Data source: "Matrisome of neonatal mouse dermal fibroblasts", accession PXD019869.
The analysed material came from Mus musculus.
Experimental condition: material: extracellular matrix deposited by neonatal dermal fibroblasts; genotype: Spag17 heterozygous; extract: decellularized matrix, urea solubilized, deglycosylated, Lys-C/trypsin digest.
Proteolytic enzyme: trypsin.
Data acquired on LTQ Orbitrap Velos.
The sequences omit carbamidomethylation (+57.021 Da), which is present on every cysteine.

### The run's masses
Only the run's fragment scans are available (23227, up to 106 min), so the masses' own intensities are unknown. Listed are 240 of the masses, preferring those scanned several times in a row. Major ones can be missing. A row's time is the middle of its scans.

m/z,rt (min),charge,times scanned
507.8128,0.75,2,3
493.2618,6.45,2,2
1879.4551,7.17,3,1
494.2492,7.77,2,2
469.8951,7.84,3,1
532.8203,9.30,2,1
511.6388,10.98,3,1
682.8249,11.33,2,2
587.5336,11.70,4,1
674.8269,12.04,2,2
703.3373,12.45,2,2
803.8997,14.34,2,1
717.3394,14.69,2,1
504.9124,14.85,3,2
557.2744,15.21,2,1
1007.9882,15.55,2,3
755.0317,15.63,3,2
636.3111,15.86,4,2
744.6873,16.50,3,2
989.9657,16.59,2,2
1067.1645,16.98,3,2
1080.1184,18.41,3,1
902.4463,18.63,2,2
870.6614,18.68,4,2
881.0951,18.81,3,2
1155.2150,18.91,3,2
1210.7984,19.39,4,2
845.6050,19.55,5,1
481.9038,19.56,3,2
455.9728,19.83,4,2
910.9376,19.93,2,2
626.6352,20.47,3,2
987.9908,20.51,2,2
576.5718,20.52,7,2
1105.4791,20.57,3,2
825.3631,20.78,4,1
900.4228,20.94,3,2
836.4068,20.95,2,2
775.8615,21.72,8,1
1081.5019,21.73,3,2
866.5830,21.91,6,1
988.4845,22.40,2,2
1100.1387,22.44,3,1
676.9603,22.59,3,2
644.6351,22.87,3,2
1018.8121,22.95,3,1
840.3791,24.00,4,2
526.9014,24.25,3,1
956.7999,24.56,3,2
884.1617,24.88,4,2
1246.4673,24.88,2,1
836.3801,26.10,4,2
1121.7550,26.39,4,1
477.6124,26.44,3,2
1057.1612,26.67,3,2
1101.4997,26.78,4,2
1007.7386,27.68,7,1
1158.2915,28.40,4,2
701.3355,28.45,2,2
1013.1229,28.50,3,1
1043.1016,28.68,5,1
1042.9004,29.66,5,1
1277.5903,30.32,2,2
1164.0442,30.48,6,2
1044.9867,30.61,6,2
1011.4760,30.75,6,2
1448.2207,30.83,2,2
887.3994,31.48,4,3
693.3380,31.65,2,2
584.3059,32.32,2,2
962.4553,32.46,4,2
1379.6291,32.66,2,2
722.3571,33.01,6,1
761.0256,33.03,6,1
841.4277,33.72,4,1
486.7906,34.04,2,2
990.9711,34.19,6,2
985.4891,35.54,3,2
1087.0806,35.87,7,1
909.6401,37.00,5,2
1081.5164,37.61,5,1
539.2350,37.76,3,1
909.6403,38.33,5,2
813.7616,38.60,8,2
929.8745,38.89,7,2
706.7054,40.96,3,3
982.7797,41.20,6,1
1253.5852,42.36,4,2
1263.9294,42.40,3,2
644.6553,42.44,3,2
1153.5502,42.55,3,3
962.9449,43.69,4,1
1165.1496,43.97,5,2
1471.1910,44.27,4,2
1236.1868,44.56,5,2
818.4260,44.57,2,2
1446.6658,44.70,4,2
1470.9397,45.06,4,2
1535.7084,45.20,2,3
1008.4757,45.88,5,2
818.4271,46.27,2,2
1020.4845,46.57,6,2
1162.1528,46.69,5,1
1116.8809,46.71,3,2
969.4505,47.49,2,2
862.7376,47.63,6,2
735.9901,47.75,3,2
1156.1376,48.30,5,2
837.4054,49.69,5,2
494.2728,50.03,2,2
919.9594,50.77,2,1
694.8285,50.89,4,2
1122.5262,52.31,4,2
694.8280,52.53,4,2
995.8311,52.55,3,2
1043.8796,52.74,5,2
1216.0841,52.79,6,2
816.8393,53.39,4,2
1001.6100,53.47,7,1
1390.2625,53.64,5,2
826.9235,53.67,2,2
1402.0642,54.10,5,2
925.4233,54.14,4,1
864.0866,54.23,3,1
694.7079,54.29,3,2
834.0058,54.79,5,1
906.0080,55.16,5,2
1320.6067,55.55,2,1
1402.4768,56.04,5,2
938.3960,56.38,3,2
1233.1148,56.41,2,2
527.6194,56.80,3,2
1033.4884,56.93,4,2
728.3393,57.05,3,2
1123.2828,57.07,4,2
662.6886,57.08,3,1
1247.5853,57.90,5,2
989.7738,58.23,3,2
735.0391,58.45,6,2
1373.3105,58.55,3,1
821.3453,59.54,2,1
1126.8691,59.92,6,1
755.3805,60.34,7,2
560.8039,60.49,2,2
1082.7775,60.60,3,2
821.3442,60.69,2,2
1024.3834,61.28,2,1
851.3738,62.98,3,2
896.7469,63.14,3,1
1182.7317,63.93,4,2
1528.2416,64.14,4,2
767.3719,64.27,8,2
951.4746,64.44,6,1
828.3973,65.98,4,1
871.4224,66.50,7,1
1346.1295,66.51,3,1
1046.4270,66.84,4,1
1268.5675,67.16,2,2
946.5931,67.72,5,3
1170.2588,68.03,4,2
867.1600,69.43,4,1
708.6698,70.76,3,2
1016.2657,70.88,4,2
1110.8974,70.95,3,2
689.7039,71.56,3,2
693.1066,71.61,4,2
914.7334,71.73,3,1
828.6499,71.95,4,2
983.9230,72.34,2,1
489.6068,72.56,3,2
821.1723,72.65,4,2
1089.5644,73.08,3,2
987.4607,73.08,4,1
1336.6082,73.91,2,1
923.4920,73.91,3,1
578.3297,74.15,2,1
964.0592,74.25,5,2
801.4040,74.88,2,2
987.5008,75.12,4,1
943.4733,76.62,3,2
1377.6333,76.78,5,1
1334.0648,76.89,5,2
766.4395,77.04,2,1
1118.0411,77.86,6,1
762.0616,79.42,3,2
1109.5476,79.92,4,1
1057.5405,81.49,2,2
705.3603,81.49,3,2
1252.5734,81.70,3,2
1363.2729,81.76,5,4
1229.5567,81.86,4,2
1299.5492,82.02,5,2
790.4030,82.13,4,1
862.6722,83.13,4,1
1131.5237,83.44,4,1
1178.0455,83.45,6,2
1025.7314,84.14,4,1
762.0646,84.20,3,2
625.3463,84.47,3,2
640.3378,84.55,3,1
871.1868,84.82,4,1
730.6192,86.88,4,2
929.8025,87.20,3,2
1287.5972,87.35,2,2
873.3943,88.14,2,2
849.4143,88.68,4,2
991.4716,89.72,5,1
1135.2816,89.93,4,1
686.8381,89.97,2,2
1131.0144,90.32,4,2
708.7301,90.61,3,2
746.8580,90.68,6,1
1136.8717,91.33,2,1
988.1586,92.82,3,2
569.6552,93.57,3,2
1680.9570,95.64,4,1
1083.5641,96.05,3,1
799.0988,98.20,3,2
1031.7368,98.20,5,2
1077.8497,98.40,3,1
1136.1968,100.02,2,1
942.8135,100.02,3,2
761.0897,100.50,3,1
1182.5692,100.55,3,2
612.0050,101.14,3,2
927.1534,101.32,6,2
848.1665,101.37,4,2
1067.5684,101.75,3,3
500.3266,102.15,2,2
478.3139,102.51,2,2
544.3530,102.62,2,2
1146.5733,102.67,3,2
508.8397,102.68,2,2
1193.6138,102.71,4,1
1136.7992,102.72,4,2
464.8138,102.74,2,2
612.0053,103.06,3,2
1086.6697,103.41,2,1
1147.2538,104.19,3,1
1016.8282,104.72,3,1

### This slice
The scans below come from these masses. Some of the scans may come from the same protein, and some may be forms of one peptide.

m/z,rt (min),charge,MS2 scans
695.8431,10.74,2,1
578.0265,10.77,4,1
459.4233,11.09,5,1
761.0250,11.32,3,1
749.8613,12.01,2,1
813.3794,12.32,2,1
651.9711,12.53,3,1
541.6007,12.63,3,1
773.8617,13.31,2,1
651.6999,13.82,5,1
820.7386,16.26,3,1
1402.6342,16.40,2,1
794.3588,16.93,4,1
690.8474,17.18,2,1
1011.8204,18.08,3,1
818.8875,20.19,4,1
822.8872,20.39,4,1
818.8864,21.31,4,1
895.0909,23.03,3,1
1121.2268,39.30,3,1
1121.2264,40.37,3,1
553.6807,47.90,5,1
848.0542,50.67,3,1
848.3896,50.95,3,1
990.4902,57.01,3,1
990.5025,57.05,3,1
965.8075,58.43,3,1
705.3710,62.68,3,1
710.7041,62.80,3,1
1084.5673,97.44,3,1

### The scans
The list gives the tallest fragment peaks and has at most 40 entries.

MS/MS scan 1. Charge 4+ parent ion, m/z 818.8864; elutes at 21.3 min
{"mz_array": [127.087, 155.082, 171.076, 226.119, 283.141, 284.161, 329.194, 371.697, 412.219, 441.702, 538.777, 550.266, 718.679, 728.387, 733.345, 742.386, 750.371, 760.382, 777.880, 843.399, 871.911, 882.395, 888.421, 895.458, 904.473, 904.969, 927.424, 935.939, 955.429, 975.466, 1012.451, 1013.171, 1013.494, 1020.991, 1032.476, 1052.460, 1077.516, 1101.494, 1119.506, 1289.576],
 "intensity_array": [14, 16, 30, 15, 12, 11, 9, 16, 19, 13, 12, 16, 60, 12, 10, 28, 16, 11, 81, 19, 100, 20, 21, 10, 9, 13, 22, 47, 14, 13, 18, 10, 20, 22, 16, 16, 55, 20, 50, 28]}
Peptide matches:
1. GPAGPP(ox)GPP(ox)GASGSP(ox)GLQGMP(ox)GERGGP(ox)GSP(ox)GPKGEK [doubtful]
Interpreted peaks: 728.39 [y7]; 777.88 [y16^2]; 843.40 [y17^2]; 871.91 [y18^2]; 935.94 [y19^2]; 1020.99 [y21^2]; 1077.52 [y22^2]; 718.68 [y22^3]; 155.08 [b2]; 226.12 [b3]; 283.14 [b4]; 550.27 [b7]; 888.42 [b11]; 1032.48 [b13]; 1119.51 [b14]; 1289.58 [b16]; 1101.49 [b14-18]; 127.09 [a2]; 171.08 [int. P(ox)G]; 284.16 [int. P(ox)GL]; 412.22 [int. P(ox)GLQ]

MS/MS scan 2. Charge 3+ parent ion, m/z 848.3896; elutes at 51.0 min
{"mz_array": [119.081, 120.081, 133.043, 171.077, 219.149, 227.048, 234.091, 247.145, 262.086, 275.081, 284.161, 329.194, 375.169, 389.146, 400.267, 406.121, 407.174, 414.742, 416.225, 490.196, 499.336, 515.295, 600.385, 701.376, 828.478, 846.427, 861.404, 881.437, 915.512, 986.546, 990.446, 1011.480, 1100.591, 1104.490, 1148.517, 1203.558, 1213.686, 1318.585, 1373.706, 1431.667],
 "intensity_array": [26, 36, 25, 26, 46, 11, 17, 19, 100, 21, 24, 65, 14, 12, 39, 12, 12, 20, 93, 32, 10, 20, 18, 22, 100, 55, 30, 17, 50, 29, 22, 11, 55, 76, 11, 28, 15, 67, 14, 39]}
Peptide matches:
1. VFCNMETGETCINASPMTVPRK via the M+1 peak [fairly confident]
Interpreted peaks: 400.27 [y3]; 499.34 [y4]; 600.39 [y5]; 828.48 [y7]; 414.74 [y7^2]; 915.51 [y8]; 986.55 [y9]; 1100.59 [y10]; 1213.69 [y11]; 1373.71 [y12]; 881.44 [y16^2]; 1011.48 [y18^2]; 1148.52 [y20^2]; 247.15 [b2]; 407.17 [b3]; 219.15 [a2]; 375.17 [int. TCI]; 406.12 [int. CNM]; 120.08 [imm. F]; 133.04 [imm. C(cam)]

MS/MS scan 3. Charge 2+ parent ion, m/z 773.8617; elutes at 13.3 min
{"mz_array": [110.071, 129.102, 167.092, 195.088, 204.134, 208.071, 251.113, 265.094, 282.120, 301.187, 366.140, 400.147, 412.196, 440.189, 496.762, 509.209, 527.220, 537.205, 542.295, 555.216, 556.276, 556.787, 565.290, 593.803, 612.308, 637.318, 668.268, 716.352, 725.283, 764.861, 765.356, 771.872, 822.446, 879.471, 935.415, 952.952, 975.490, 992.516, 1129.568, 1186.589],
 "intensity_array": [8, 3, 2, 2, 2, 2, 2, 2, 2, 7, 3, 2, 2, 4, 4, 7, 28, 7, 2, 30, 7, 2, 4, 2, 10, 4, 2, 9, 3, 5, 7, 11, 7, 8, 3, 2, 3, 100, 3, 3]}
Peptide matches:
1. DGTSGHP(ox)GPIGP(ox)P(ox)GPR [doubtful]
2. DGTSGHP(ox)GPIGPP(ox)GP(ox)R [doubtful]
The peaks do not settle the modification site.
Interpreted peaks (best match): 612.31 [y6]; 822.45 [y8]; 879.47 [y9]; 992.52 [y10]; 496.76 [y10^2]; 1129.57 [y11]; 565.29 [y11^2]; 1186.59 [y12]; 593.80 [y12^2]; 637.32 [y13^2]; 716.35 [y15^2]; 555.22 [b6]; 668.27 [b7]; 725.28 [b8]; 935.42 [b10]; 975.49 [y10-17]; 400.15 [b5-18]; 537.21 [b6-18]; 527.22 [a6]; 764.86 [p-18^2]; 765.36 [p-17^2]; 167.09 [int. GH-28]; 195.09 [int. GH]; 251.11 [int. HP(ox)]; 282.12 [int. SGH]; 110.07 [imm. H]

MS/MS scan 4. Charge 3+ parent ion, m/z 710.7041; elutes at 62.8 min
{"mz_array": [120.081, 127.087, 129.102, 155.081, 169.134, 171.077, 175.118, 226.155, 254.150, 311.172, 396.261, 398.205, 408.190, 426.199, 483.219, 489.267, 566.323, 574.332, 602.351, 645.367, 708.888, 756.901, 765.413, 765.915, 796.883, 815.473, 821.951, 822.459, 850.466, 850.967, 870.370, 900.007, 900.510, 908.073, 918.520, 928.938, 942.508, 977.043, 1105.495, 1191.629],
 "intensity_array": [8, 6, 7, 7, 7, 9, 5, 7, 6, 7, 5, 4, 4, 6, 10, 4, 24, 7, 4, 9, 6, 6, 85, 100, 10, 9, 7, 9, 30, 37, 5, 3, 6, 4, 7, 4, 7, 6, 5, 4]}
Peptide matches:
1. GPP(ox)GAQGPP(ox)GSP(ox)GPLGIAGLTGAR [doubtful]
Interpreted peaks: 175.12 [y1]; 574.33 [y6]; 645.37 [y7]; 815.47 [y9]; 155.08 [b2]; 1105.50 [b13]; 127.09 [a2]

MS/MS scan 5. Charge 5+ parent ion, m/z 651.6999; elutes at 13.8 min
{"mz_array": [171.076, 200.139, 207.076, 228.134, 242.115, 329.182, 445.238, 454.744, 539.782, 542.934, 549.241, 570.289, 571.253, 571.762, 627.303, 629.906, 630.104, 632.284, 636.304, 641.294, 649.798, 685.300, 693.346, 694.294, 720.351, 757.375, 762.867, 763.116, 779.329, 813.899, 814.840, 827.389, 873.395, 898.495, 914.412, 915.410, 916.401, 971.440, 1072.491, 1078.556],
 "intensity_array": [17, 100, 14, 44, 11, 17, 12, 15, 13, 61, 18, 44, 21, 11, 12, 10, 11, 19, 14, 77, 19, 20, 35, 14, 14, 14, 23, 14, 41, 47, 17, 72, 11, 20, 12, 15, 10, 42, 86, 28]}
Peptide matches:
1. DGSP(ox)GGKGDRGENGSP(ox)GAP(ox)GAP(ox)GHP(ox)GPP(ox)GPVGPSGK [doubtful]
2. DGSP(ox)GGKGDRGENGSP(ox)GAP(ox)GAP(ox)GHP(ox)GPPGP(ox)VGPSGK [doubtful]
The peaks do not settle the modification site.
Interpreted peaks (best match): 445.24 [y5]; 454.74 [y10^2]; 1078.56 [y12]; 539.78 [y12^2]; 693.35 [y15^2]; 757.38 [y17^2]; 813.90 [y18^2]; 542.93 [y18^3]; 694.29 [b15^2]; 779.33 [b17^2]; 814.84 [b18^2]; 720.35 [y16-17^2]; 685.30 [b15-18^2]; 242.12 [int. P(ox)GA]; 549.24 [int. P(ox)GAP(ox)GH]

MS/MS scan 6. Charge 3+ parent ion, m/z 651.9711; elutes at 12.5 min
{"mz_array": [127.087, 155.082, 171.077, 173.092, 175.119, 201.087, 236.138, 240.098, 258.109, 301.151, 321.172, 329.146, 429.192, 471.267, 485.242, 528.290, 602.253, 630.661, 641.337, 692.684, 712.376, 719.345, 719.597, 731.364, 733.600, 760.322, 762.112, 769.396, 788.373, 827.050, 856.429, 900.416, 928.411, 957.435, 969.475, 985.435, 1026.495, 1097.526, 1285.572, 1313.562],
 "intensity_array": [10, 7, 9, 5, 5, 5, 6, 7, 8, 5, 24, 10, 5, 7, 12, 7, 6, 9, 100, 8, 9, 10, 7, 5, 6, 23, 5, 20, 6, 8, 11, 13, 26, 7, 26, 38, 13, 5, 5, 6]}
Peptide matches:
1. SGDRGETGPAGP(ox)SGAP(ox)GPAGAR [fairly confident]
Interpreted peaks: 175.12 [y1]; 471.27 [y5]; 236.14 [y5^2]; 528.29 [y6]; 641.34 [y7]; 321.17 [y7^2]; 712.38 [y8]; 769.40 [y9]; 856.43 [y10]; 969.48 [y11]; 485.24 [y11^2]; 1026.50 [y12]; 1097.53 [y13]; 602.25 [b6]; 760.32 [b8]; 429.19 [b9^2]; 928.41 [b10]; 985.44 [b11]; 1313.56 [b15]; 900.42 [a10]; 957.44 [a11]; 1285.57 [a15]; 127.09 [int. GP-28]; 155.08 [int. GP]; 171.08 [int. GP(ox)]; 173.09 [int. P(ox)S-28]; 201.09 [int. P(ox)S]; 240.10 [int. GP(ox)S-18]; 258.11 [int. GP(ox)S]; 329.15 [int. AGP(ox)S]

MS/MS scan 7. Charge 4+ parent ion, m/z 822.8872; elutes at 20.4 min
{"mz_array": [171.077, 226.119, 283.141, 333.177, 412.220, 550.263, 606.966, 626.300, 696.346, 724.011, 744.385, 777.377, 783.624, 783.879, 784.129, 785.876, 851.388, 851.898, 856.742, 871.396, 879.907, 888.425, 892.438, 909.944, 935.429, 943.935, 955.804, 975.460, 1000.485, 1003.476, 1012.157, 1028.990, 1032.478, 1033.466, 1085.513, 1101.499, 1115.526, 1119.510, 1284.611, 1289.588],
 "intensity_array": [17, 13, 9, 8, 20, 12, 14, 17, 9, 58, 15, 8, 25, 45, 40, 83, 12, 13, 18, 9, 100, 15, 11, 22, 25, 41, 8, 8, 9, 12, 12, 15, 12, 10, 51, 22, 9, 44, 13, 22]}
Peptide matches:
1. GPAGPP(ox)GPP(ox)GASGSP(ox)GLQGMP(ox)GERGGP(ox)GSP(ox)GP(ox)KGEK [tentative]
Interpreted peaks: 333.18 [y3]; 744.39 [y7]; 1115.53 [y12]; 785.88 [y16^2]; 851.39 [y17^2]; 879.91 [y18^2]; 943.94 [y19^2]; 1000.49 [y20^2]; 1028.99 [y21^2]; 1085.51 [y22^2]; 724.01 [y22^3]; 226.12 [b3]; 283.14 [b4]; 550.26 [b7]; 888.43 [b11]; 975.46 [b12]; 1032.48 [b13]; 1119.51 [b14]; 1289.59 [b16]; 871.40 [y18-17^2]; 935.43 [y19-17^2]; 1101.50 [b14-18]; 171.08 [int. P(ox)G]; 412.22 [int. P(ox)GLQ]

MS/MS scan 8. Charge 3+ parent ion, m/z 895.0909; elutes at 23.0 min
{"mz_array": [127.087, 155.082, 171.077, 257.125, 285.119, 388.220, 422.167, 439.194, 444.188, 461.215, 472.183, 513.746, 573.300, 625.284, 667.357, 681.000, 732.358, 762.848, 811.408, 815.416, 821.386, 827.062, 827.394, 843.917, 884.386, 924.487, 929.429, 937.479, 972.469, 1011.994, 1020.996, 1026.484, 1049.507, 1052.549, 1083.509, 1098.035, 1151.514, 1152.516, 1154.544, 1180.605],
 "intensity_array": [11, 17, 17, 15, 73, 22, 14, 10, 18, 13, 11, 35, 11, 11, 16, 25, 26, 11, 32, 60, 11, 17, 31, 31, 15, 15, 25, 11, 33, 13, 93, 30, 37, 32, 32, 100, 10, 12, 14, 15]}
Peptide matches:
1. GFP(ox)GNPGPP(ox)GSP(ox)GAAGHQGAIGSP(ox)GPAGPR [doubtful]
Interpreted peaks: 667.36 [y7]; 811.41 [y9]; 924.49 [y10]; 1052.55 [y12]; 1180.61 [y13]; 843.92 [y19^2]; 972.47 [y22^2]; 1021.00 [y23^2]; 1049.51 [y24^2]; 1098.04 [y25^2]; 827.06 [y28^3]; 1011.99 [y23-18^2]; 472.18 [b5-17]; 127.09 [int. PG-28]; 155.08 [int. PG]; 171.08 [int. P(ox)G]; 257.13 [int. QGA]; 285.12 [int. P(ox)GN]; 439.19 [int. P(ox)GNPG]; 827.39 [y28^3 13C]

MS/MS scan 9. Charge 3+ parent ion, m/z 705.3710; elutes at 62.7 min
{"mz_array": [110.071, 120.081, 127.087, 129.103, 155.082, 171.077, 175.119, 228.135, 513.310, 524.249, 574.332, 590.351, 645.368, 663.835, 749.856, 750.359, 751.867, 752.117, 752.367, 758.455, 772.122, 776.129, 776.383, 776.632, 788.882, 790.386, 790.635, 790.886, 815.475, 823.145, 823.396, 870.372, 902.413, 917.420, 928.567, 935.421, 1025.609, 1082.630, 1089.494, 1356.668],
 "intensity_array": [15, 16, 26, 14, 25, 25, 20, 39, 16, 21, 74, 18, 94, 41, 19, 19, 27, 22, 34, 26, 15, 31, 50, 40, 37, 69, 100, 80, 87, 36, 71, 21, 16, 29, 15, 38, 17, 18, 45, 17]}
Peptide matches:
1. GPP(ox)GAQGPP(ox)GSPGPLGIAGLTGAR [doubtful]
Interpreted peaks: 175.12 [y1]; 574.33 [y6]; 645.37 [y7]; 758.46 [y8]; 815.48 [y9]; 928.57 [y10]; 1025.61 [y11]; 513.31 [y11^2]; 1082.63 [y12]; 590.35 [y13^2]; 155.08 [b2]; 524.25 [b6]; 935.42 [b11]; 1089.49 [b13]; 1356.67 [b16]; 917.42 [b11-18]; 127.09 [a2]; 171.08 [int. P(ox)G]

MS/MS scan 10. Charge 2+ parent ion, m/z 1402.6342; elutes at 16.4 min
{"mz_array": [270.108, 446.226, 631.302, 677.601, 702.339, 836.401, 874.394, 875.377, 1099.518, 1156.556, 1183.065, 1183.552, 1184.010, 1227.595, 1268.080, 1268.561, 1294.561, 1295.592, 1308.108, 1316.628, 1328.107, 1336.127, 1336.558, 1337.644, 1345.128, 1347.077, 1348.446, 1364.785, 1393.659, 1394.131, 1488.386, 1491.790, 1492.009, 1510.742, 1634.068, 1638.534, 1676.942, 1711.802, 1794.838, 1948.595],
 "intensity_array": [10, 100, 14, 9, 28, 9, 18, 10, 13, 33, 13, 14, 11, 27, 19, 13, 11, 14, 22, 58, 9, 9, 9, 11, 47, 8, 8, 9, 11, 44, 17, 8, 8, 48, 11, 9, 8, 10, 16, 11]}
Peptide matches:
1. DGPP(ox)GPAGNSGSP(ox)GNP(ox)GIAGPKGDAGQP(ox)GEK [doubtful]
Interpreted peaks: 446.23 [y4]; 631.30 [y6]; 702.34 [y7]; 874.39 [y9]; 1099.52 [y11]; 1156.56 [y12]; 1227.60 [y13]; 1510.74 [y16]; 1794.84 [y19]; 1183.07 [y26^2]; 1268.08 [y28^2]; 1316.63 [y29^2]; 1345.13 [y30^2]; 270.11 [b3]; 1308.11 [y29-17^2]; 1336.13 [y30-18^2]; 1393.66 [p-18^2]; 1394.13 [p-17^2]

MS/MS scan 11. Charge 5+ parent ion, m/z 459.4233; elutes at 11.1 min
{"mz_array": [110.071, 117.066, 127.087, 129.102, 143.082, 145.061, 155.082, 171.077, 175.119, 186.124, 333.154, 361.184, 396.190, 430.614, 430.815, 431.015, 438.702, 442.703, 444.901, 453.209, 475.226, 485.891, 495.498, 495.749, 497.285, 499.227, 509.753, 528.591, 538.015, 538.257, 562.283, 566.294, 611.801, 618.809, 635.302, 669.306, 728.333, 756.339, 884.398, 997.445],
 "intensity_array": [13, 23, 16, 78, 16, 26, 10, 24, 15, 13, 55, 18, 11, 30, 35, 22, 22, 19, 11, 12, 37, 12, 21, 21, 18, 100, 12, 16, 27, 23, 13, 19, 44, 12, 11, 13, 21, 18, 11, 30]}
Peptide matches:
1. GSP(ox)GPQGIKGESGKP(ox)GASGHNGER [leaning]
Interpreted peaks: 175.12 [y1]; 361.18 [y3]; 475.23 [y4]; 669.31 [y6]; 756.34 [y7]; 884.40 [y9]; 442.70 [y9^2]; 997.45 [y10]; 499.23 [y10^2]; 333.15 [y10^3]; 635.30 [y13^2]; 728.33 [y15^2]; 485.89 [y15^3]; 528.59 [y16^3]; 430.61 [y22^5]; 145.06 [b2]; 117.07 [a2]; 127.09 [int. GP-28]; 143.08 [int. P(ox)G-28]; 155.08 [int. GP]; 171.08 [int. P(ox)G]; 186.12 [int. KG]; 396.19 [int. P(ox)GPQ]; 453.21 [int. P(ox)GPQG]; 566.29 [int. P(ox)GPQGI]; 110.07 [imm. H]; 430.82 [y22^5 13C]; 431.02 [y22^5 13C2]

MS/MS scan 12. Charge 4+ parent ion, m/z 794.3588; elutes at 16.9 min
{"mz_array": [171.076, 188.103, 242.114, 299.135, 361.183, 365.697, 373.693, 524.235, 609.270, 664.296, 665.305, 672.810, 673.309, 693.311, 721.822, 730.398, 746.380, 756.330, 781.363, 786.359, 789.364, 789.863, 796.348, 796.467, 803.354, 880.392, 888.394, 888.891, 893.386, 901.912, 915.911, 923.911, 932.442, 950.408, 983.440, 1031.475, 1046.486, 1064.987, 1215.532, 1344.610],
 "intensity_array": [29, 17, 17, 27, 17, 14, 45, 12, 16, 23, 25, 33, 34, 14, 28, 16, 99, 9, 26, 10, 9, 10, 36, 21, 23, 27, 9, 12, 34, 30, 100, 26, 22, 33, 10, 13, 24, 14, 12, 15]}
Peptide matches: unidentified

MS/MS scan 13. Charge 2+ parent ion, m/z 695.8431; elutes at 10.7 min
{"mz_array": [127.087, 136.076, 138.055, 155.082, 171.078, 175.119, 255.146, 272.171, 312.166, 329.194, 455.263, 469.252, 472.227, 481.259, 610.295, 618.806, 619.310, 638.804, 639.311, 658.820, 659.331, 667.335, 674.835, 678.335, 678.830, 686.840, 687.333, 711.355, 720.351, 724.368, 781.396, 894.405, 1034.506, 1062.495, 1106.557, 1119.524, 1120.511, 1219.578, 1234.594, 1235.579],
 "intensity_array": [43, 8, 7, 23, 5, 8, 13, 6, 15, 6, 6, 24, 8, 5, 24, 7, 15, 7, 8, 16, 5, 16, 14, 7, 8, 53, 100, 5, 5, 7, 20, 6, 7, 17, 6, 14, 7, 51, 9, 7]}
Peptide matches:
1. GPP(ox)GERGGP(ox)GPAGPR [leaning]
Interpreted peaks: 175.12 [y1]; 272.17 [y2]; 329.19 [y3]; 724.37 [y8]; 781.40 [y9]; 469.25 [y10^2]; 618.81 [y13^2]; 667.34 [y14^2]; 155.08 [b2]; 610.30 [b6]; 894.41 [b10]; 1062.50 [b12]; 1119.52 [b13]; 255.15 [y2-17]; 312.17 [y3-17]; 1219.58 [y13-17]; 658.82 [y14-17^2]; 127.09 [a2]; 1034.51 [a12]; 686.84 [p-18^2]; 687.33 [p-17^2]; 171.08 [int. P(ox)G]

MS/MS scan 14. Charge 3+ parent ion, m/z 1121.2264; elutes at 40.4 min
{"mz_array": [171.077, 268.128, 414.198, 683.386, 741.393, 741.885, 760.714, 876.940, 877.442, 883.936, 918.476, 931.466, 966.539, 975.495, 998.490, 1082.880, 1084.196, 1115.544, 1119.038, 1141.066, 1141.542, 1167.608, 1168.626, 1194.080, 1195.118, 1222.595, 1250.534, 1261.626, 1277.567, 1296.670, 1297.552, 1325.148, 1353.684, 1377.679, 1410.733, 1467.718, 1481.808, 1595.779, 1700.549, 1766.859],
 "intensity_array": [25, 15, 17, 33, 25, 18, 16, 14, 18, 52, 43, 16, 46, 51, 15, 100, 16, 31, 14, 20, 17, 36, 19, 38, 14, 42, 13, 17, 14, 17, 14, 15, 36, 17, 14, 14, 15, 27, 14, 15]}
Peptide matches:
1. DGPRGPAGPIGPP(ox)GPAGQP(ox)GDKGEGGSP(ox)GLP(ox)GIAGPR [doubtful]
Interpreted peaks: 683.39 [y7]; 966.54 [y10]; 1167.61 [y13]; 1296.67 [y14]; 1353.68 [y15]; 741.39 [y16^2]; 1766.86 [y19]; 883.94 [y19^2]; 1194.08 [y26^2]; 1222.60 [y27^2]; 1082.88 [y36^3]; 918.48 [b10]; 975.50 [b11]; 1410.73 [b16]; 1467.72 [b17]; 1595.78 [b18]; 1115.54 [p-17^3]; 171.08 [int. P(ox)G]; 268.13 [int. GPP(ox)]; 414.20 [int. P(ox)GDK]

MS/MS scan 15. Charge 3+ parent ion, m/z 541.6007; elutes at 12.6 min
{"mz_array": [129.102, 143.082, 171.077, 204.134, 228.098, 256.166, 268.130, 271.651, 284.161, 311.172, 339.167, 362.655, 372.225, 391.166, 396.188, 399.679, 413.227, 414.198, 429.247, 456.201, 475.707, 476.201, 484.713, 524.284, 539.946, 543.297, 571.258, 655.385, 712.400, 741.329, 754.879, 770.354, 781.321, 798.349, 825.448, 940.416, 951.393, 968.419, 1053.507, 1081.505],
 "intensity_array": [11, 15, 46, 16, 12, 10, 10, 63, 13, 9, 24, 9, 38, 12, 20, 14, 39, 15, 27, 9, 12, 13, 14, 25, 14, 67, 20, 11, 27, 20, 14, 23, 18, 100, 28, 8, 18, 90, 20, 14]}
Peptide matches:
1. NGERGGP(ox)GGP(ox)GLP(ox)GPAGK [leaning]
Interpreted peaks: 204.13 [y2]; 372.23 [y4]; 429.25 [y5]; 271.65 [y6^2]; 712.40 [y8]; 825.45 [y9]; 413.23 [y9^2]; 754.88 [y17^2]; 571.26 [b6]; 741.33 [b8]; 798.35 [b9]; 399.68 [b9^2]; 456.20 [b10^2]; 968.42 [b11]; 484.71 [b11^2]; 1081.51 [b12]; 129.10 [y1-18]; 362.66 [b8-17^2]; 781.32 [b9-17]; 391.17 [b9-17^2]; 951.39 [b11-17]; 475.71 [b11-18^2]; 476.20 [b11-17^2]; 770.35 [a9]; 1053.51 [a12]; 143.08 [int. GP(ox)-28]; 171.08 [int. GP(ox)]; 228.10 [int. GGP(ox)]; 268.13 [int. P(ox)GP]; 284.16 [int. P(ox)GL]; 339.17 [int. P(ox)GPA]; 396.19 [int. P(ox)GPAG]

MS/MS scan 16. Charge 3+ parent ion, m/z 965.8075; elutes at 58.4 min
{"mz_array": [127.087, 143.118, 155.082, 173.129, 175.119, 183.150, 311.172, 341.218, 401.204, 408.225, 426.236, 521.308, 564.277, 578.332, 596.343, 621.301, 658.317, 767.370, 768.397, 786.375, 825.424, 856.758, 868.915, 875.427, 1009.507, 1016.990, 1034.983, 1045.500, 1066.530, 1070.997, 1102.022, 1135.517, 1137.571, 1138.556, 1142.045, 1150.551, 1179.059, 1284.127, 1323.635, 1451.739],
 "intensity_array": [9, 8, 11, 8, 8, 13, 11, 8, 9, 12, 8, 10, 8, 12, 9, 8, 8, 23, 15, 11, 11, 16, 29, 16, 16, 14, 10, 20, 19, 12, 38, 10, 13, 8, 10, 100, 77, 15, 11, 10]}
Peptide matches:
1. SIEALLEAGQAQDTQASHAEANQQQTR [tentative]
Interpreted peaks: 175.12 [y1]; 1045.50 [y9]; 1034.98 [y19^2]; 401.20 [b4]; 1066.53 [b11-17]; 1016.99 [b20-18^2]; 173.13 [a2]

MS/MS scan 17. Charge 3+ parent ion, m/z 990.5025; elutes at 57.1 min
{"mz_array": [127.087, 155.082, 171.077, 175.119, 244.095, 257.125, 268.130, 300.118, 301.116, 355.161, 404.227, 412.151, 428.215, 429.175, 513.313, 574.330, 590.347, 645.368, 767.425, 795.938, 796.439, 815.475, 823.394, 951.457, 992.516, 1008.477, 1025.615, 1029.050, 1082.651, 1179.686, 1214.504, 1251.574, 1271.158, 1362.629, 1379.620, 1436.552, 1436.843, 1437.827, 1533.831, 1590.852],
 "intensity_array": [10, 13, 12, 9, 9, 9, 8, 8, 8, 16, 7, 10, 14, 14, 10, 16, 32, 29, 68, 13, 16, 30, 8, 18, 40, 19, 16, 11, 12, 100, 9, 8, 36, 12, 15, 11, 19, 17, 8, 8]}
Peptide matches:
1. GDAGQP(ox)GEKGPP(ox)GAQGPP(ox)GSPGPLGIAGLTGAR [doubtful]
Interpreted peaks: 175.12 [y1]; 404.23 [y4]; 574.33 [y6]; 645.37 [y7]; 815.48 [y9]; 1025.62 [y11]; 513.31 [y11^2]; 1082.65 [y12]; 1179.69 [y13]; 590.35 [y13^2]; 1533.83 [y17]; 767.43 [y17^2]; 1590.85 [y18]; 795.94 [y18^2]; 1029.05 [y23^2]; 1271.16 [y28^2]; 244.10 [b3]; 301.12 [b4]; 429.18 [b5]; 1251.57 [b14]; 1379.62 [b15]; 412.15 [b5-17]; 127.09 [int. GP-28]; 155.08 [int. GP]; 171.08 [int. P(ox)G]; 257.13 [int. AGQ]; 268.13 [int. GPP(ox)]; 300.12 [int. P(ox)GE]; 355.16 [int. PP(ox)GS]; 428.22 [int. P(ox)GEK]; 796.44 [y18^2 13C]

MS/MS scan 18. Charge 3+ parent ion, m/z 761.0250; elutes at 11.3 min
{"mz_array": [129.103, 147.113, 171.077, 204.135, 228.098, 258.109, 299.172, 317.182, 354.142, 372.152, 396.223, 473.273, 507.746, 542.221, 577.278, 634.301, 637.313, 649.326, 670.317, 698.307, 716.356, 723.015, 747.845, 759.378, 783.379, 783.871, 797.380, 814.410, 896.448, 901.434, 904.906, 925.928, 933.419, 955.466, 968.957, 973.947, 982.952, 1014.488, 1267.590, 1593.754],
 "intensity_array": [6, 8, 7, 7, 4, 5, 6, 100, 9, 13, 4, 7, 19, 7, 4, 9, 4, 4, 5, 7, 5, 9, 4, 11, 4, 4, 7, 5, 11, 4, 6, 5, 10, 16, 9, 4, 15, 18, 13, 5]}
Peptide matches:
1. GGP(ox)GSP(ox)GPKGEKGEP(ox)GGAGADGVP(ox)GK [doubtful]
Interpreted peaks: 147.11 [y1]; 204.14 [y2]; 317.18 [y3]; 473.27 [y5]; 716.36 [y8]; 901.43 [y11]; 1014.49 [y12]; 507.75 [y12^2]; 955.47 [y21^2]; 723.02 [y24^3]; 228.10 [b3]; 372.15 [b5]; 542.22 [b7]; 1267.59 [b14]; 634.30 [b14^2]; 747.85 [b17^2]; 904.91 [b21^2]; 933.42 [b22^2]; 982.95 [b23^2]; 129.10 [y1-18]; 299.17 [y3-18]; 354.14 [b5-18]; 973.95 [b23-18^2]; 171.08 [int. GP(ox)]; 258.11 [int. P(ox)GS]; 396.22 [int. P(ox)GPK]

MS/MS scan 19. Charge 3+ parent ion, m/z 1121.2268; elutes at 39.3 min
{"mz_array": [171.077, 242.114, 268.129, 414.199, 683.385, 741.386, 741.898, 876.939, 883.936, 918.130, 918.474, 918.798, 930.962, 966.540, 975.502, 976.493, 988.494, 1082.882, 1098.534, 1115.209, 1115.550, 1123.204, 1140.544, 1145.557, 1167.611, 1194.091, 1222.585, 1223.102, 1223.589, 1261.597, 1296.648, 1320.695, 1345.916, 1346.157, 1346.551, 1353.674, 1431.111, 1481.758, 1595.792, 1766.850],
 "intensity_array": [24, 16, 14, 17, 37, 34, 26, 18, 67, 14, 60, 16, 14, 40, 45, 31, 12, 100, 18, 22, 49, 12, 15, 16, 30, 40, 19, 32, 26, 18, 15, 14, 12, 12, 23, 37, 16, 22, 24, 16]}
Peptide matches:
1. DGPRGPAGPIGPP(ox)GPAGQP(ox)GDKGEGGSP(ox)GLP(ox)GIAGPR [doubtful]
Interpreted peaks: 683.39 [y7]; 966.54 [y10]; 1167.61 [y13]; 1296.65 [y14]; 1353.67 [y15]; 1481.76 [y16]; 741.39 [y16^2]; 1766.85 [y19]; 883.94 [y19^2]; 976.49 [y21^2]; 1145.56 [y25^2]; 1194.09 [y26^2]; 1222.59 [y27^2]; 1082.88 [y36^3]; 918.47 [b10]; 975.50 [b11]; 1595.79 [b18]; 242.11 [a3]; 1115.21 [p-18^3]; 1115.55 [p-17^3]; 171.08 [int. P(ox)G]; 268.13 [int. GPP(ox)]; 414.20 [int. P(ox)GDK]

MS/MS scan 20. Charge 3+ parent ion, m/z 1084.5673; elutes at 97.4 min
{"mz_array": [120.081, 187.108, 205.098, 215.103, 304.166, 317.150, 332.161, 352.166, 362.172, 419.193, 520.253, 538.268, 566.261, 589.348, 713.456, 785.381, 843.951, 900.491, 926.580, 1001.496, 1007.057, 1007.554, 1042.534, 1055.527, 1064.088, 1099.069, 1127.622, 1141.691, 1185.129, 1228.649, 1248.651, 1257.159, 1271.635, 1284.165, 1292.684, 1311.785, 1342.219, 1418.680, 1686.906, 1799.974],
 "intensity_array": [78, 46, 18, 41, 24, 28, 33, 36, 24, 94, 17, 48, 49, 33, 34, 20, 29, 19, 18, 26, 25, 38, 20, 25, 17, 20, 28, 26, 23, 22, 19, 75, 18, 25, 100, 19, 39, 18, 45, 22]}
Peptide matches:
1. DRHRDFPDVLSGAYIIEVIPDTPAEAGGLK [tentative]
Interpreted peaks: 1055.53 [y11]; 205.10 [b3^2]; 1042.53 [b18^2]; 1099.07 [b19^2]; 120.08 [imm. F]
Likely co-fragmented peptide: DVFGFVAGSDQLNVISCQGLSQGRPGISLVK (3+), giving 215.10 [b2]; 362.17 [b3]; 419.19 [b4]; 566.26 [b5]; 713.46 [y7]; 926.58 [y9]; 1686.91 [y16]; 1799.97 [y17]

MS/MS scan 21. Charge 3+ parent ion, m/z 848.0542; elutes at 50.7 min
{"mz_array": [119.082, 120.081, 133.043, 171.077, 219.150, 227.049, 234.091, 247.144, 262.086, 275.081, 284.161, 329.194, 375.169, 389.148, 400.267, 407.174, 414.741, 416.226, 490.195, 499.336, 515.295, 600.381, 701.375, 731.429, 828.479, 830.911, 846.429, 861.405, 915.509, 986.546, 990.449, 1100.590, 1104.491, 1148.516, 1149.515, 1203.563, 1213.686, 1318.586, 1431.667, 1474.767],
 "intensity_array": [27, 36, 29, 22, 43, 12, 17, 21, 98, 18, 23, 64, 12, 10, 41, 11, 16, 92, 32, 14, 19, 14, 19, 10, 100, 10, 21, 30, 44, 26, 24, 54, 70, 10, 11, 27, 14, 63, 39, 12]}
Peptide matches:
1. VFCNMETGETCINASPMTVPRK [confident]
Interpreted peaks: 400.27 [y3]; 499.34 [y4]; 600.38 [y5]; 731.43 [y6]; 828.48 [y7]; 414.74 [y7^2]; 915.51 [y8]; 986.55 [y9]; 1100.59 [y10]; 830.91 [y15^2]; 1148.52 [y20^2]; 247.14 [b2]; 407.17 [b3]; 219.15 [a2]; 375.17 [int. TCI]; 120.08 [imm. F]; 133.04 [imm. C(cam)]

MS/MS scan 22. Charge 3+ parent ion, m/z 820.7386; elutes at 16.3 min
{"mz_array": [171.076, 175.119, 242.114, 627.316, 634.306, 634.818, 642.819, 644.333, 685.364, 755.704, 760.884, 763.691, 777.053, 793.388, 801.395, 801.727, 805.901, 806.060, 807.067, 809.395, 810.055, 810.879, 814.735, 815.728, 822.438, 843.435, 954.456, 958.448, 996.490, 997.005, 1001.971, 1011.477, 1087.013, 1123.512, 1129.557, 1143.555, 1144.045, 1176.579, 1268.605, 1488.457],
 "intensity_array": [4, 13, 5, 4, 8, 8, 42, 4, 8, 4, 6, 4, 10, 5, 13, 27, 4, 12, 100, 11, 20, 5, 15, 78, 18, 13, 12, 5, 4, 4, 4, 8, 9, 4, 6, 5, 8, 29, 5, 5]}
Peptide matches:
1. GGP(ox)GPAGPRGVAGEP(ox)GRDGTP(ox)GGP(ox)GIR [doubtful]
Interpreted peaks: 175.12 [y1]; 685.36 [y7]; 843.44 [y9]; 642.82 [y13^2]; 801.73 [y26^3]; 1176.58 [b14]; 809.40 [b18^2]; 1001.97 [b23^2]; 1087.01 [b25^2]; 1143.56 [b26^2]; 634.31 [y13-17^2]; 814.74 [p-18^3]

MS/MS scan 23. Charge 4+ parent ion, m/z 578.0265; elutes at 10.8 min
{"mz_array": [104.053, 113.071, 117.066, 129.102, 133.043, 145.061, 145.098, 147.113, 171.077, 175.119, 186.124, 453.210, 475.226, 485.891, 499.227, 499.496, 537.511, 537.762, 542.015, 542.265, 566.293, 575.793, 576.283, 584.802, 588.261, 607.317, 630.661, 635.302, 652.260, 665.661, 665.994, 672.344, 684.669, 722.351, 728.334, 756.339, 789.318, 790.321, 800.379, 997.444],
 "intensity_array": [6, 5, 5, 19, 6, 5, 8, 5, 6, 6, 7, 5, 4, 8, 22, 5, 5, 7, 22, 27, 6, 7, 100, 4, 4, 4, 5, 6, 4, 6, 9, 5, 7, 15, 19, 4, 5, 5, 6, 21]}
Peptide matches:
1. GSP(ox)GP(ox)QGIKGESGKP(ox)GASGHNGER [doubtful]
Interpreted peaks: 175.12 [y1]; 475.23 [y4]; 756.34 [y7]; 997.44 [y10]; 499.23 [y10^2]; 635.30 [y13^2]; 728.33 [y15^2]; 485.89 [y15^3]; 665.66 [y20^3]; 684.67 [y21^3]; 722.35 [y22^3]; 542.02 [y22^4]; 145.06 [b2]; 117.07 [a2]; 542.27 [y22^4 13C]; 665.99 [y20^3 13C]

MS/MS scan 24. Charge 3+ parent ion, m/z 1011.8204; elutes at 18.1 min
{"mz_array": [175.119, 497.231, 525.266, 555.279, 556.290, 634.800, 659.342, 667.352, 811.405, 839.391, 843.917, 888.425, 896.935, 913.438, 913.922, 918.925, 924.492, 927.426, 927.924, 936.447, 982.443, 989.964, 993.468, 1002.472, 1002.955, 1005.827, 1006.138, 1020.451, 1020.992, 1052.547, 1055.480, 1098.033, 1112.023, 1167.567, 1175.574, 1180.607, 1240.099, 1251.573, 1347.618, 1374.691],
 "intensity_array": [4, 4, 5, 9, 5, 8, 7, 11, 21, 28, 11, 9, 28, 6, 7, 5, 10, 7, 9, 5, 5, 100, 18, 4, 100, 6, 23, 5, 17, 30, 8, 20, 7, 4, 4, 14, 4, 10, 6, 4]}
Peptide matches:
1. GHRGFP(ox)GNPGPP(ox)GSP(ox)GAAGHQGAIGSP(ox)GPAGPR [doubtful]
Interpreted peaks: 175.12 [y1]; 667.35 [y7]; 811.41 [y9]; 924.49 [y10]; 1052.55 [y12]; 1180.61 [y13]; 659.34 [y14^2]; 1374.69 [y15]; 843.92 [y19^2]; 1020.99 [y23^2]; 1098.03 [y25^2]; 1240.10 [y28^2]; 555.28 [b5]; 839.39 [b8]; 936.45 [b9]; 993.47 [b10]; 497.23 [b10^2]; 1347.62 [b14]; 927.43 [b20^2]; 1055.48 [b23^2]; 1112.02 [b24^2]; 982.44 [b21-18^2]; 1005.83 [p-18^3]; 1006.14 [p-17^3]; 927.92 [b20^2 13C]

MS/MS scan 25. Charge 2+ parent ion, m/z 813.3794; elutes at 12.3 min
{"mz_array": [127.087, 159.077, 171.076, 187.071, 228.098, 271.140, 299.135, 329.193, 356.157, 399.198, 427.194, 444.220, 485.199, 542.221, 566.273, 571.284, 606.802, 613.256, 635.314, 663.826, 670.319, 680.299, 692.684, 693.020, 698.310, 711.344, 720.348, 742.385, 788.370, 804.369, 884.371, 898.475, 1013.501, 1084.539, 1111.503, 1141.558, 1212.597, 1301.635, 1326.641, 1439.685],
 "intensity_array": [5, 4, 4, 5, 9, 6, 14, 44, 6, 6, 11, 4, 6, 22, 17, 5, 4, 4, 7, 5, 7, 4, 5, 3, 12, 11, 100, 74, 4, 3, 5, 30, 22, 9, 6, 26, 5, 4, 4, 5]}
Peptide matches:
1. GEP(ox)GGAGADGVP(ox)GKDGPR [leaning]
Interpreted peaks: 329.19 [y3]; 444.22 [y4]; 742.39 [y7]; 898.48 [y9]; 1013.50 [y10]; 1084.54 [y11]; 1141.56 [y12]; 571.28 [y12^2]; 1212.60 [y13]; 606.80 [y13^2]; 635.31 [y14^2]; 1326.64 [y15]; 663.83 [y15^2]; 1439.69 [y16]; 720.35 [y16^2]; 187.07 [b2]; 485.20 [b6]; 542.22 [b7]; 613.26 [b8]; 884.37 [b11]; 427.19 [y4-17]; 711.34 [y16-18^2]; 159.08 [a2]; 804.37 [p-18^2]; 171.08 [int. P(ox)G]; 228.10 [int. P(ox)GG]; 299.14 [int. P(ox)GGA]; 356.16 [int. P(ox)GGAG]

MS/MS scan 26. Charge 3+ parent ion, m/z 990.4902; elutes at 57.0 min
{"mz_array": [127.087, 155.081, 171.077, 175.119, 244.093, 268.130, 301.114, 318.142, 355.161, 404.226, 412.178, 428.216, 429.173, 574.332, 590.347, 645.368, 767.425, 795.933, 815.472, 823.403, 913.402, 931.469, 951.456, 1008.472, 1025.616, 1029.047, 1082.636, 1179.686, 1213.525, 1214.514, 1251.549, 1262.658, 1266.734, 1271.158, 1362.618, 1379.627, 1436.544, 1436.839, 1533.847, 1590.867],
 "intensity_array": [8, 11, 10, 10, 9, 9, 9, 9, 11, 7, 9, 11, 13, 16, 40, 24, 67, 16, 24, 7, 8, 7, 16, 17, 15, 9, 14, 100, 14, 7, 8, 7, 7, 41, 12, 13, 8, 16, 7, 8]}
Peptide matches:
1. GDAGQP(ox)GEKGPP(ox)GAQGPP(ox)GSPGPLGIAGLTGAR [leaning]
Interpreted peaks: 175.12 [y1]; 404.23 [y4]; 574.33 [y6]; 645.37 [y7]; 815.47 [y9]; 1025.62 [y11]; 1082.64 [y12]; 1179.69 [y13]; 590.35 [y13^2]; 1266.73 [y14]; 1533.85 [y17]; 767.43 [y17^2]; 1590.87 [y18]; 795.93 [y18^2]; 1029.05 [y23^2]; 1271.16 [y28^2]; 244.09 [b3]; 301.11 [b4]; 429.17 [b5]; 913.40 [b10]; 1251.55 [b14]; 1379.63 [b15]; 1262.66 [y28-17^2]; 127.09 [int. GP-28]; 155.08 [int. GP]; 171.08 [int. P(ox)G]; 268.13 [int. GPP(ox)]; 355.16 [int. PP(ox)GS]; 428.22 [int. P(ox)GEK]

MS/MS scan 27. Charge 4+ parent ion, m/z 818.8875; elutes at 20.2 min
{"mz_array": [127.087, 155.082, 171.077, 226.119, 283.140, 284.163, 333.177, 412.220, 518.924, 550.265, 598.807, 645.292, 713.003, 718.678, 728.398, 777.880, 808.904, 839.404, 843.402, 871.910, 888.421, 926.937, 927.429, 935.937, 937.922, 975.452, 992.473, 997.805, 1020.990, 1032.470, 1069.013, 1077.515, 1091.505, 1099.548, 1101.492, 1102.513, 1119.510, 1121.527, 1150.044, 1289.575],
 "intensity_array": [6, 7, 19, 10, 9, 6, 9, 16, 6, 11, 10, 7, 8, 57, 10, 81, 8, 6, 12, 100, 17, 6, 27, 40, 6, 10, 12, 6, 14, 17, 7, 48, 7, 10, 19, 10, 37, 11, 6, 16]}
Peptide matches:
1. GPAGPP(ox)GPP(ox)GASGSP(ox)GLQGMP(ox)GERGGP(ox)GSP(ox)GPKGEK [leaning]
Interpreted peaks: 333.18 [y3]; 728.40 [y7]; 1099.55 [y12]; 777.88 [y16^2]; 518.92 [y16^3]; 843.40 [y17^2]; 871.91 [y18^2]; 935.94 [y19^2]; 992.47 [y20^2]; 1020.99 [y21^2]; 1077.52 [y22^2]; 718.68 [y22^3]; 927.43 [y30^3]; 155.08 [b2]; 226.12 [b3]; 283.14 [b4]; 550.27 [b7]; 888.42 [b11]; 975.45 [b12]; 1032.47 [b13]; 1119.51 [b14]; 1289.58 [b16]; 926.94 [y19-18^2]; 1069.01 [y22-17^2]; 1101.49 [b14-18]; 127.09 [a2]; 1091.51 [a14]; 171.08 [int. P(ox)G]; 412.22 [int. P(ox)GLQ]

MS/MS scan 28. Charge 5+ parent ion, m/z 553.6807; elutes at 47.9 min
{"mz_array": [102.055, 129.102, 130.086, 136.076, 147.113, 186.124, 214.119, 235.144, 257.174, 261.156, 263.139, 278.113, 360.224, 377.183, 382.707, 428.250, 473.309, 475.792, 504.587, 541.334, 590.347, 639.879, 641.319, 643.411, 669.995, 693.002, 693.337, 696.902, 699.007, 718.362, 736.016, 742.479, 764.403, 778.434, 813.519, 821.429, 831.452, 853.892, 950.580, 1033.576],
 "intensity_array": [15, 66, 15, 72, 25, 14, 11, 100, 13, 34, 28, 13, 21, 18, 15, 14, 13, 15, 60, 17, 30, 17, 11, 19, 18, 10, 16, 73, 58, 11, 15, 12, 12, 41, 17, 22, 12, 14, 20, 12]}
Peptide matches:
1. LKGELESSDQVREHTSHLEAELEK [fairly confident]
Interpreted peaks: 147.11 [y1]; 718.36 [y6]; 831.45 [y7]; 670.00 [y17^3]; 699.01 [y18^3]; 428.25 [b4]; 541.33 [b5]; 129.10 [y1-18]; 130.09 [y1-17]; 102.06 [imm. E]

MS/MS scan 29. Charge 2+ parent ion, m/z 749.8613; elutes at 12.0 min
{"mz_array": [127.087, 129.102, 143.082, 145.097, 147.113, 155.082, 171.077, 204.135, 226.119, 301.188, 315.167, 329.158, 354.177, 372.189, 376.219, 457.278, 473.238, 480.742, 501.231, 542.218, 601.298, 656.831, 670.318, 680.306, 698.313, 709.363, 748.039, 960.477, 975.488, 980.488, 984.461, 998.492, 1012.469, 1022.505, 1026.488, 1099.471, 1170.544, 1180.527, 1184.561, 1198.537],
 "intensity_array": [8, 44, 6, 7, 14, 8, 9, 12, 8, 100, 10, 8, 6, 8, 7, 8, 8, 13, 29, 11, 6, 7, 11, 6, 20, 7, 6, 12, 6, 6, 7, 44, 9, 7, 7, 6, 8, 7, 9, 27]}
Peptide matches:
1. GEKGEP(ox)GGAGADGVPGK [leaning]
Interpreted peaks: 147.11 [y1]; 204.14 [y2]; 301.19 [y3]; 457.28 [y5]; 998.49 [y12]; 1184.56 [y14]; 656.83 [y15^2]; 315.17 [b3]; 372.19 [b4]; 501.23 [b5]; 1099.47 [b13]; 1198.54 [b14]; 129.10 [y1-18]; 980.49 [y12-18]; 354.18 [b4-18]; 1180.53 [b14-18]; 473.24 [a5]; 1170.54 [a14]; 127.09 [int. PG-28]; 143.08 [int. P(ox)G-28]; 155.08 [int. PG]; 171.08 [int. P(ox)G]

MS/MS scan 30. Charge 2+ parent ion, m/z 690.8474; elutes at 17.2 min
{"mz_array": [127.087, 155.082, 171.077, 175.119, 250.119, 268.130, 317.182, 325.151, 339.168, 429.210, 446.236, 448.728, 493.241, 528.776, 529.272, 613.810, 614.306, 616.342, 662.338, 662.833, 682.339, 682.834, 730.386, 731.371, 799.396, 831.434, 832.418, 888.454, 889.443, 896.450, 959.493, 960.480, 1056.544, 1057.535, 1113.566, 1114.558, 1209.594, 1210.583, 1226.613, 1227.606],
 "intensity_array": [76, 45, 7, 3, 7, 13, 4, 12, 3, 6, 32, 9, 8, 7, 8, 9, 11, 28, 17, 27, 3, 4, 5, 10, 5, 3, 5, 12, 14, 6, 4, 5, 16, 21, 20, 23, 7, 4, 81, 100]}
Peptide matches:
1. GPP(ox)GPAGTNGIP(ox)GTR [leaning]
Interpreted peaks: 175.12 [y1]; 446.24 [y4]; 616.34 [y6]; 730.39 [y7]; 831.43 [y8]; 888.45 [y9]; 959.49 [y10]; 1056.54 [y11]; 528.78 [y11^2]; 1113.57 [y12]; 1226.61 [y13]; 613.81 [y13^2]; 662.34 [y14^2]; 155.08 [b2]; 268.13 [b3]; 325.15 [b4]; 493.24 [b6]; 429.21 [y4-17]; 1209.59 [y13-17]; 250.12 [b3-18]; 127.09 [a2]; 682.34 [p-17^2]; 171.08 [int. P(ox)G]; 339.17 [int. P(ox)GPA]; 614.31 [y13^2 13C]; 662.83 [y14^2 13C]; 682.83 [p-17^2 13C]; 1227.61 [y13 13C]

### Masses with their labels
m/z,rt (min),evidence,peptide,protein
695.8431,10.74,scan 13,GPP(ox)GERGGP(ox)GPAGPR (uncertain),"Col3a1, if the peptide is right"
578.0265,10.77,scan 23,GSP(ox)GP(ox)QGIKGESGKP(ox)GASGHNGER (only a guess),"Col3a1, if the peptide is right"
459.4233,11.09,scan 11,GSP(ox)GPQGIKGESGKP(ox)GASGHNGER (uncertain),"Col3a1, if the peptide is right"
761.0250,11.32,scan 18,GGP(ox)GSP(ox)GPKGEKGEP(ox)GGAGADGVP(ox)GK (only a guess),"Col3a1, if the peptide is right"
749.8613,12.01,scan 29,GEKGEP(ox)GGAGADGVPGK (uncertain),"Col3a1, if the peptide is right"
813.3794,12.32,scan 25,GEP(ox)GGAGADGVP(ox)GKDGPR (uncertain),"Col3a1, if the peptide is right"
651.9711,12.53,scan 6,SGDRGETGPAGP(ox)SGAP(ox)GPAGAR,Col3a1
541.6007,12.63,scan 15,NGERGGP(ox)GGP(ox)GLP(ox)GPAGK (uncertain),"Col3a1, if the peptide is right"
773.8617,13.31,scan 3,DGTSGHP(ox)GPIGP(ox)P(ox)GPR (only a guess),"Col3a1, if the peptide is right"
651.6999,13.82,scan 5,DGSP(ox)GGKGDRGENGSP(ox)GAP(ox)GAP(ox)GHP(ox)GPP(ox)GPVGPSGK (only a guess),"Col3a1, if the peptide is right"
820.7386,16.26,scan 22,GGP(ox)GPAGPRGVAGEP(ox)GRDGTP(ox)GGP(ox)GIR (only a guess),"Col3a1, if the peptide is right"
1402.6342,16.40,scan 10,DGPP(ox)GPAGNSGSP(ox)GNP(ox)GIAGPKGDAGQP(ox)GEK (only a guess),"Col3a1, if the peptide is right"
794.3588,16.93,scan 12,unassigned,-
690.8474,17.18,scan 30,GPP(ox)GPAGTNGIP(ox)GTR (uncertain),"Col3a1, if the peptide is right"
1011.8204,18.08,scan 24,GHRGFP(ox)GNPGPP(ox)GSP(ox)GAAGHQGAIGSP(ox)GPAGPR (only a guess),"Col3a1, if the peptide is right"
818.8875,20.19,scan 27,GPAGPP(ox)GPP(ox)GASGSP(ox)GLQGMP(ox)GERGGP(ox)GSP(ox)GPKGEK (uncertain),"Col3a1, if the peptide is right"
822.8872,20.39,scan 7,GPAGPP(ox)GPP(ox)GASGSP(ox)GLQGMP(ox)GERGGP(ox)GSP(ox)GP(ox)KGEK (only a guess),"Col3a1, if the peptide is right"
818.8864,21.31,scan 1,GPAGPP(ox)GPP(ox)GASGSP(ox)GLQGMP(ox)GERGGP(ox)GSP(ox)GPKGEK (only a guess),"Col3a1, if the peptide is right"
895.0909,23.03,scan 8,GFP(ox)GNPGPP(ox)GSP(ox)GAAGHQGAIGSP(ox)GPAGPR (only a guess),"Col3a1, if the peptide is right"
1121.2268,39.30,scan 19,DGPRGPAGPIGPP(ox)GPAGQP(ox)GDKGEGGSP(ox)GLP(ox)GIAGPR (only a guess),"Col3a1, if the peptide is right"
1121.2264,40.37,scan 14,DGPRGPAGPIGPP(ox)GPAGQP(ox)GDKGEGGSP(ox)GLP(ox)GIAGPR (only a guess),"Col3a1, if the peptide is right"
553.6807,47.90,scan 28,LKGELESSDQVREHTSHLEAELEK,Rrbp1
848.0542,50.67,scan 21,VFCNMETGETCINASPMTVPRK,Col3a1
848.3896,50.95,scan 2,VFCNMETGETCINASPMTVPRK via the M+1 peak,Col3a1
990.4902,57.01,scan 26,GDAGQP(ox)GEKGPP(ox)GAQGPP(ox)GSPGPLGIAGLTGAR (uncertain),"Col3a1, if the peptide is right"
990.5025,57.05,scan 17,GDAGQP(ox)GEKGPP(ox)GAQGPP(ox)GSPGPLGIAGLTGAR (only a guess),"Col3a1, if the peptide is right"
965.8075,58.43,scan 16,SIEALLEAGQAQDTQASHAEANQQQTR (uncertain),"Rrbp1, if the peptide is right"
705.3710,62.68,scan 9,GPP(ox)GAQGPP(ox)GSPGPLGIAGLTGAR (only a guess),"Col3a1, if the peptide is right"
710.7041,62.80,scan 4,GPP(ox)GAQGPP(ox)GSP(ox)GPLGIAGLTGAR (only a guess),"Col3a1, if the peptide is right"
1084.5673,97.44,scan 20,DRHRDFPDVLSGAYIIEVIPDTPAEAGGLK (uncertain),"Htra1, if the peptide is right"

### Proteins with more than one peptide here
- Scans 2, 6 and 21: 2 peptides of Collagen alpha-1(III) chain (Col3a1, P08121). These scans cover residues 1060-1081 and 1290-1311 of its 1464 residues. Scans 1, 3, 4, 5, 7, 8, 9, 10, 11, 13, 14, 15, 17, 18, 19, 22, 23, 24, 25, 26, 27, 29 and 30 may belong here too.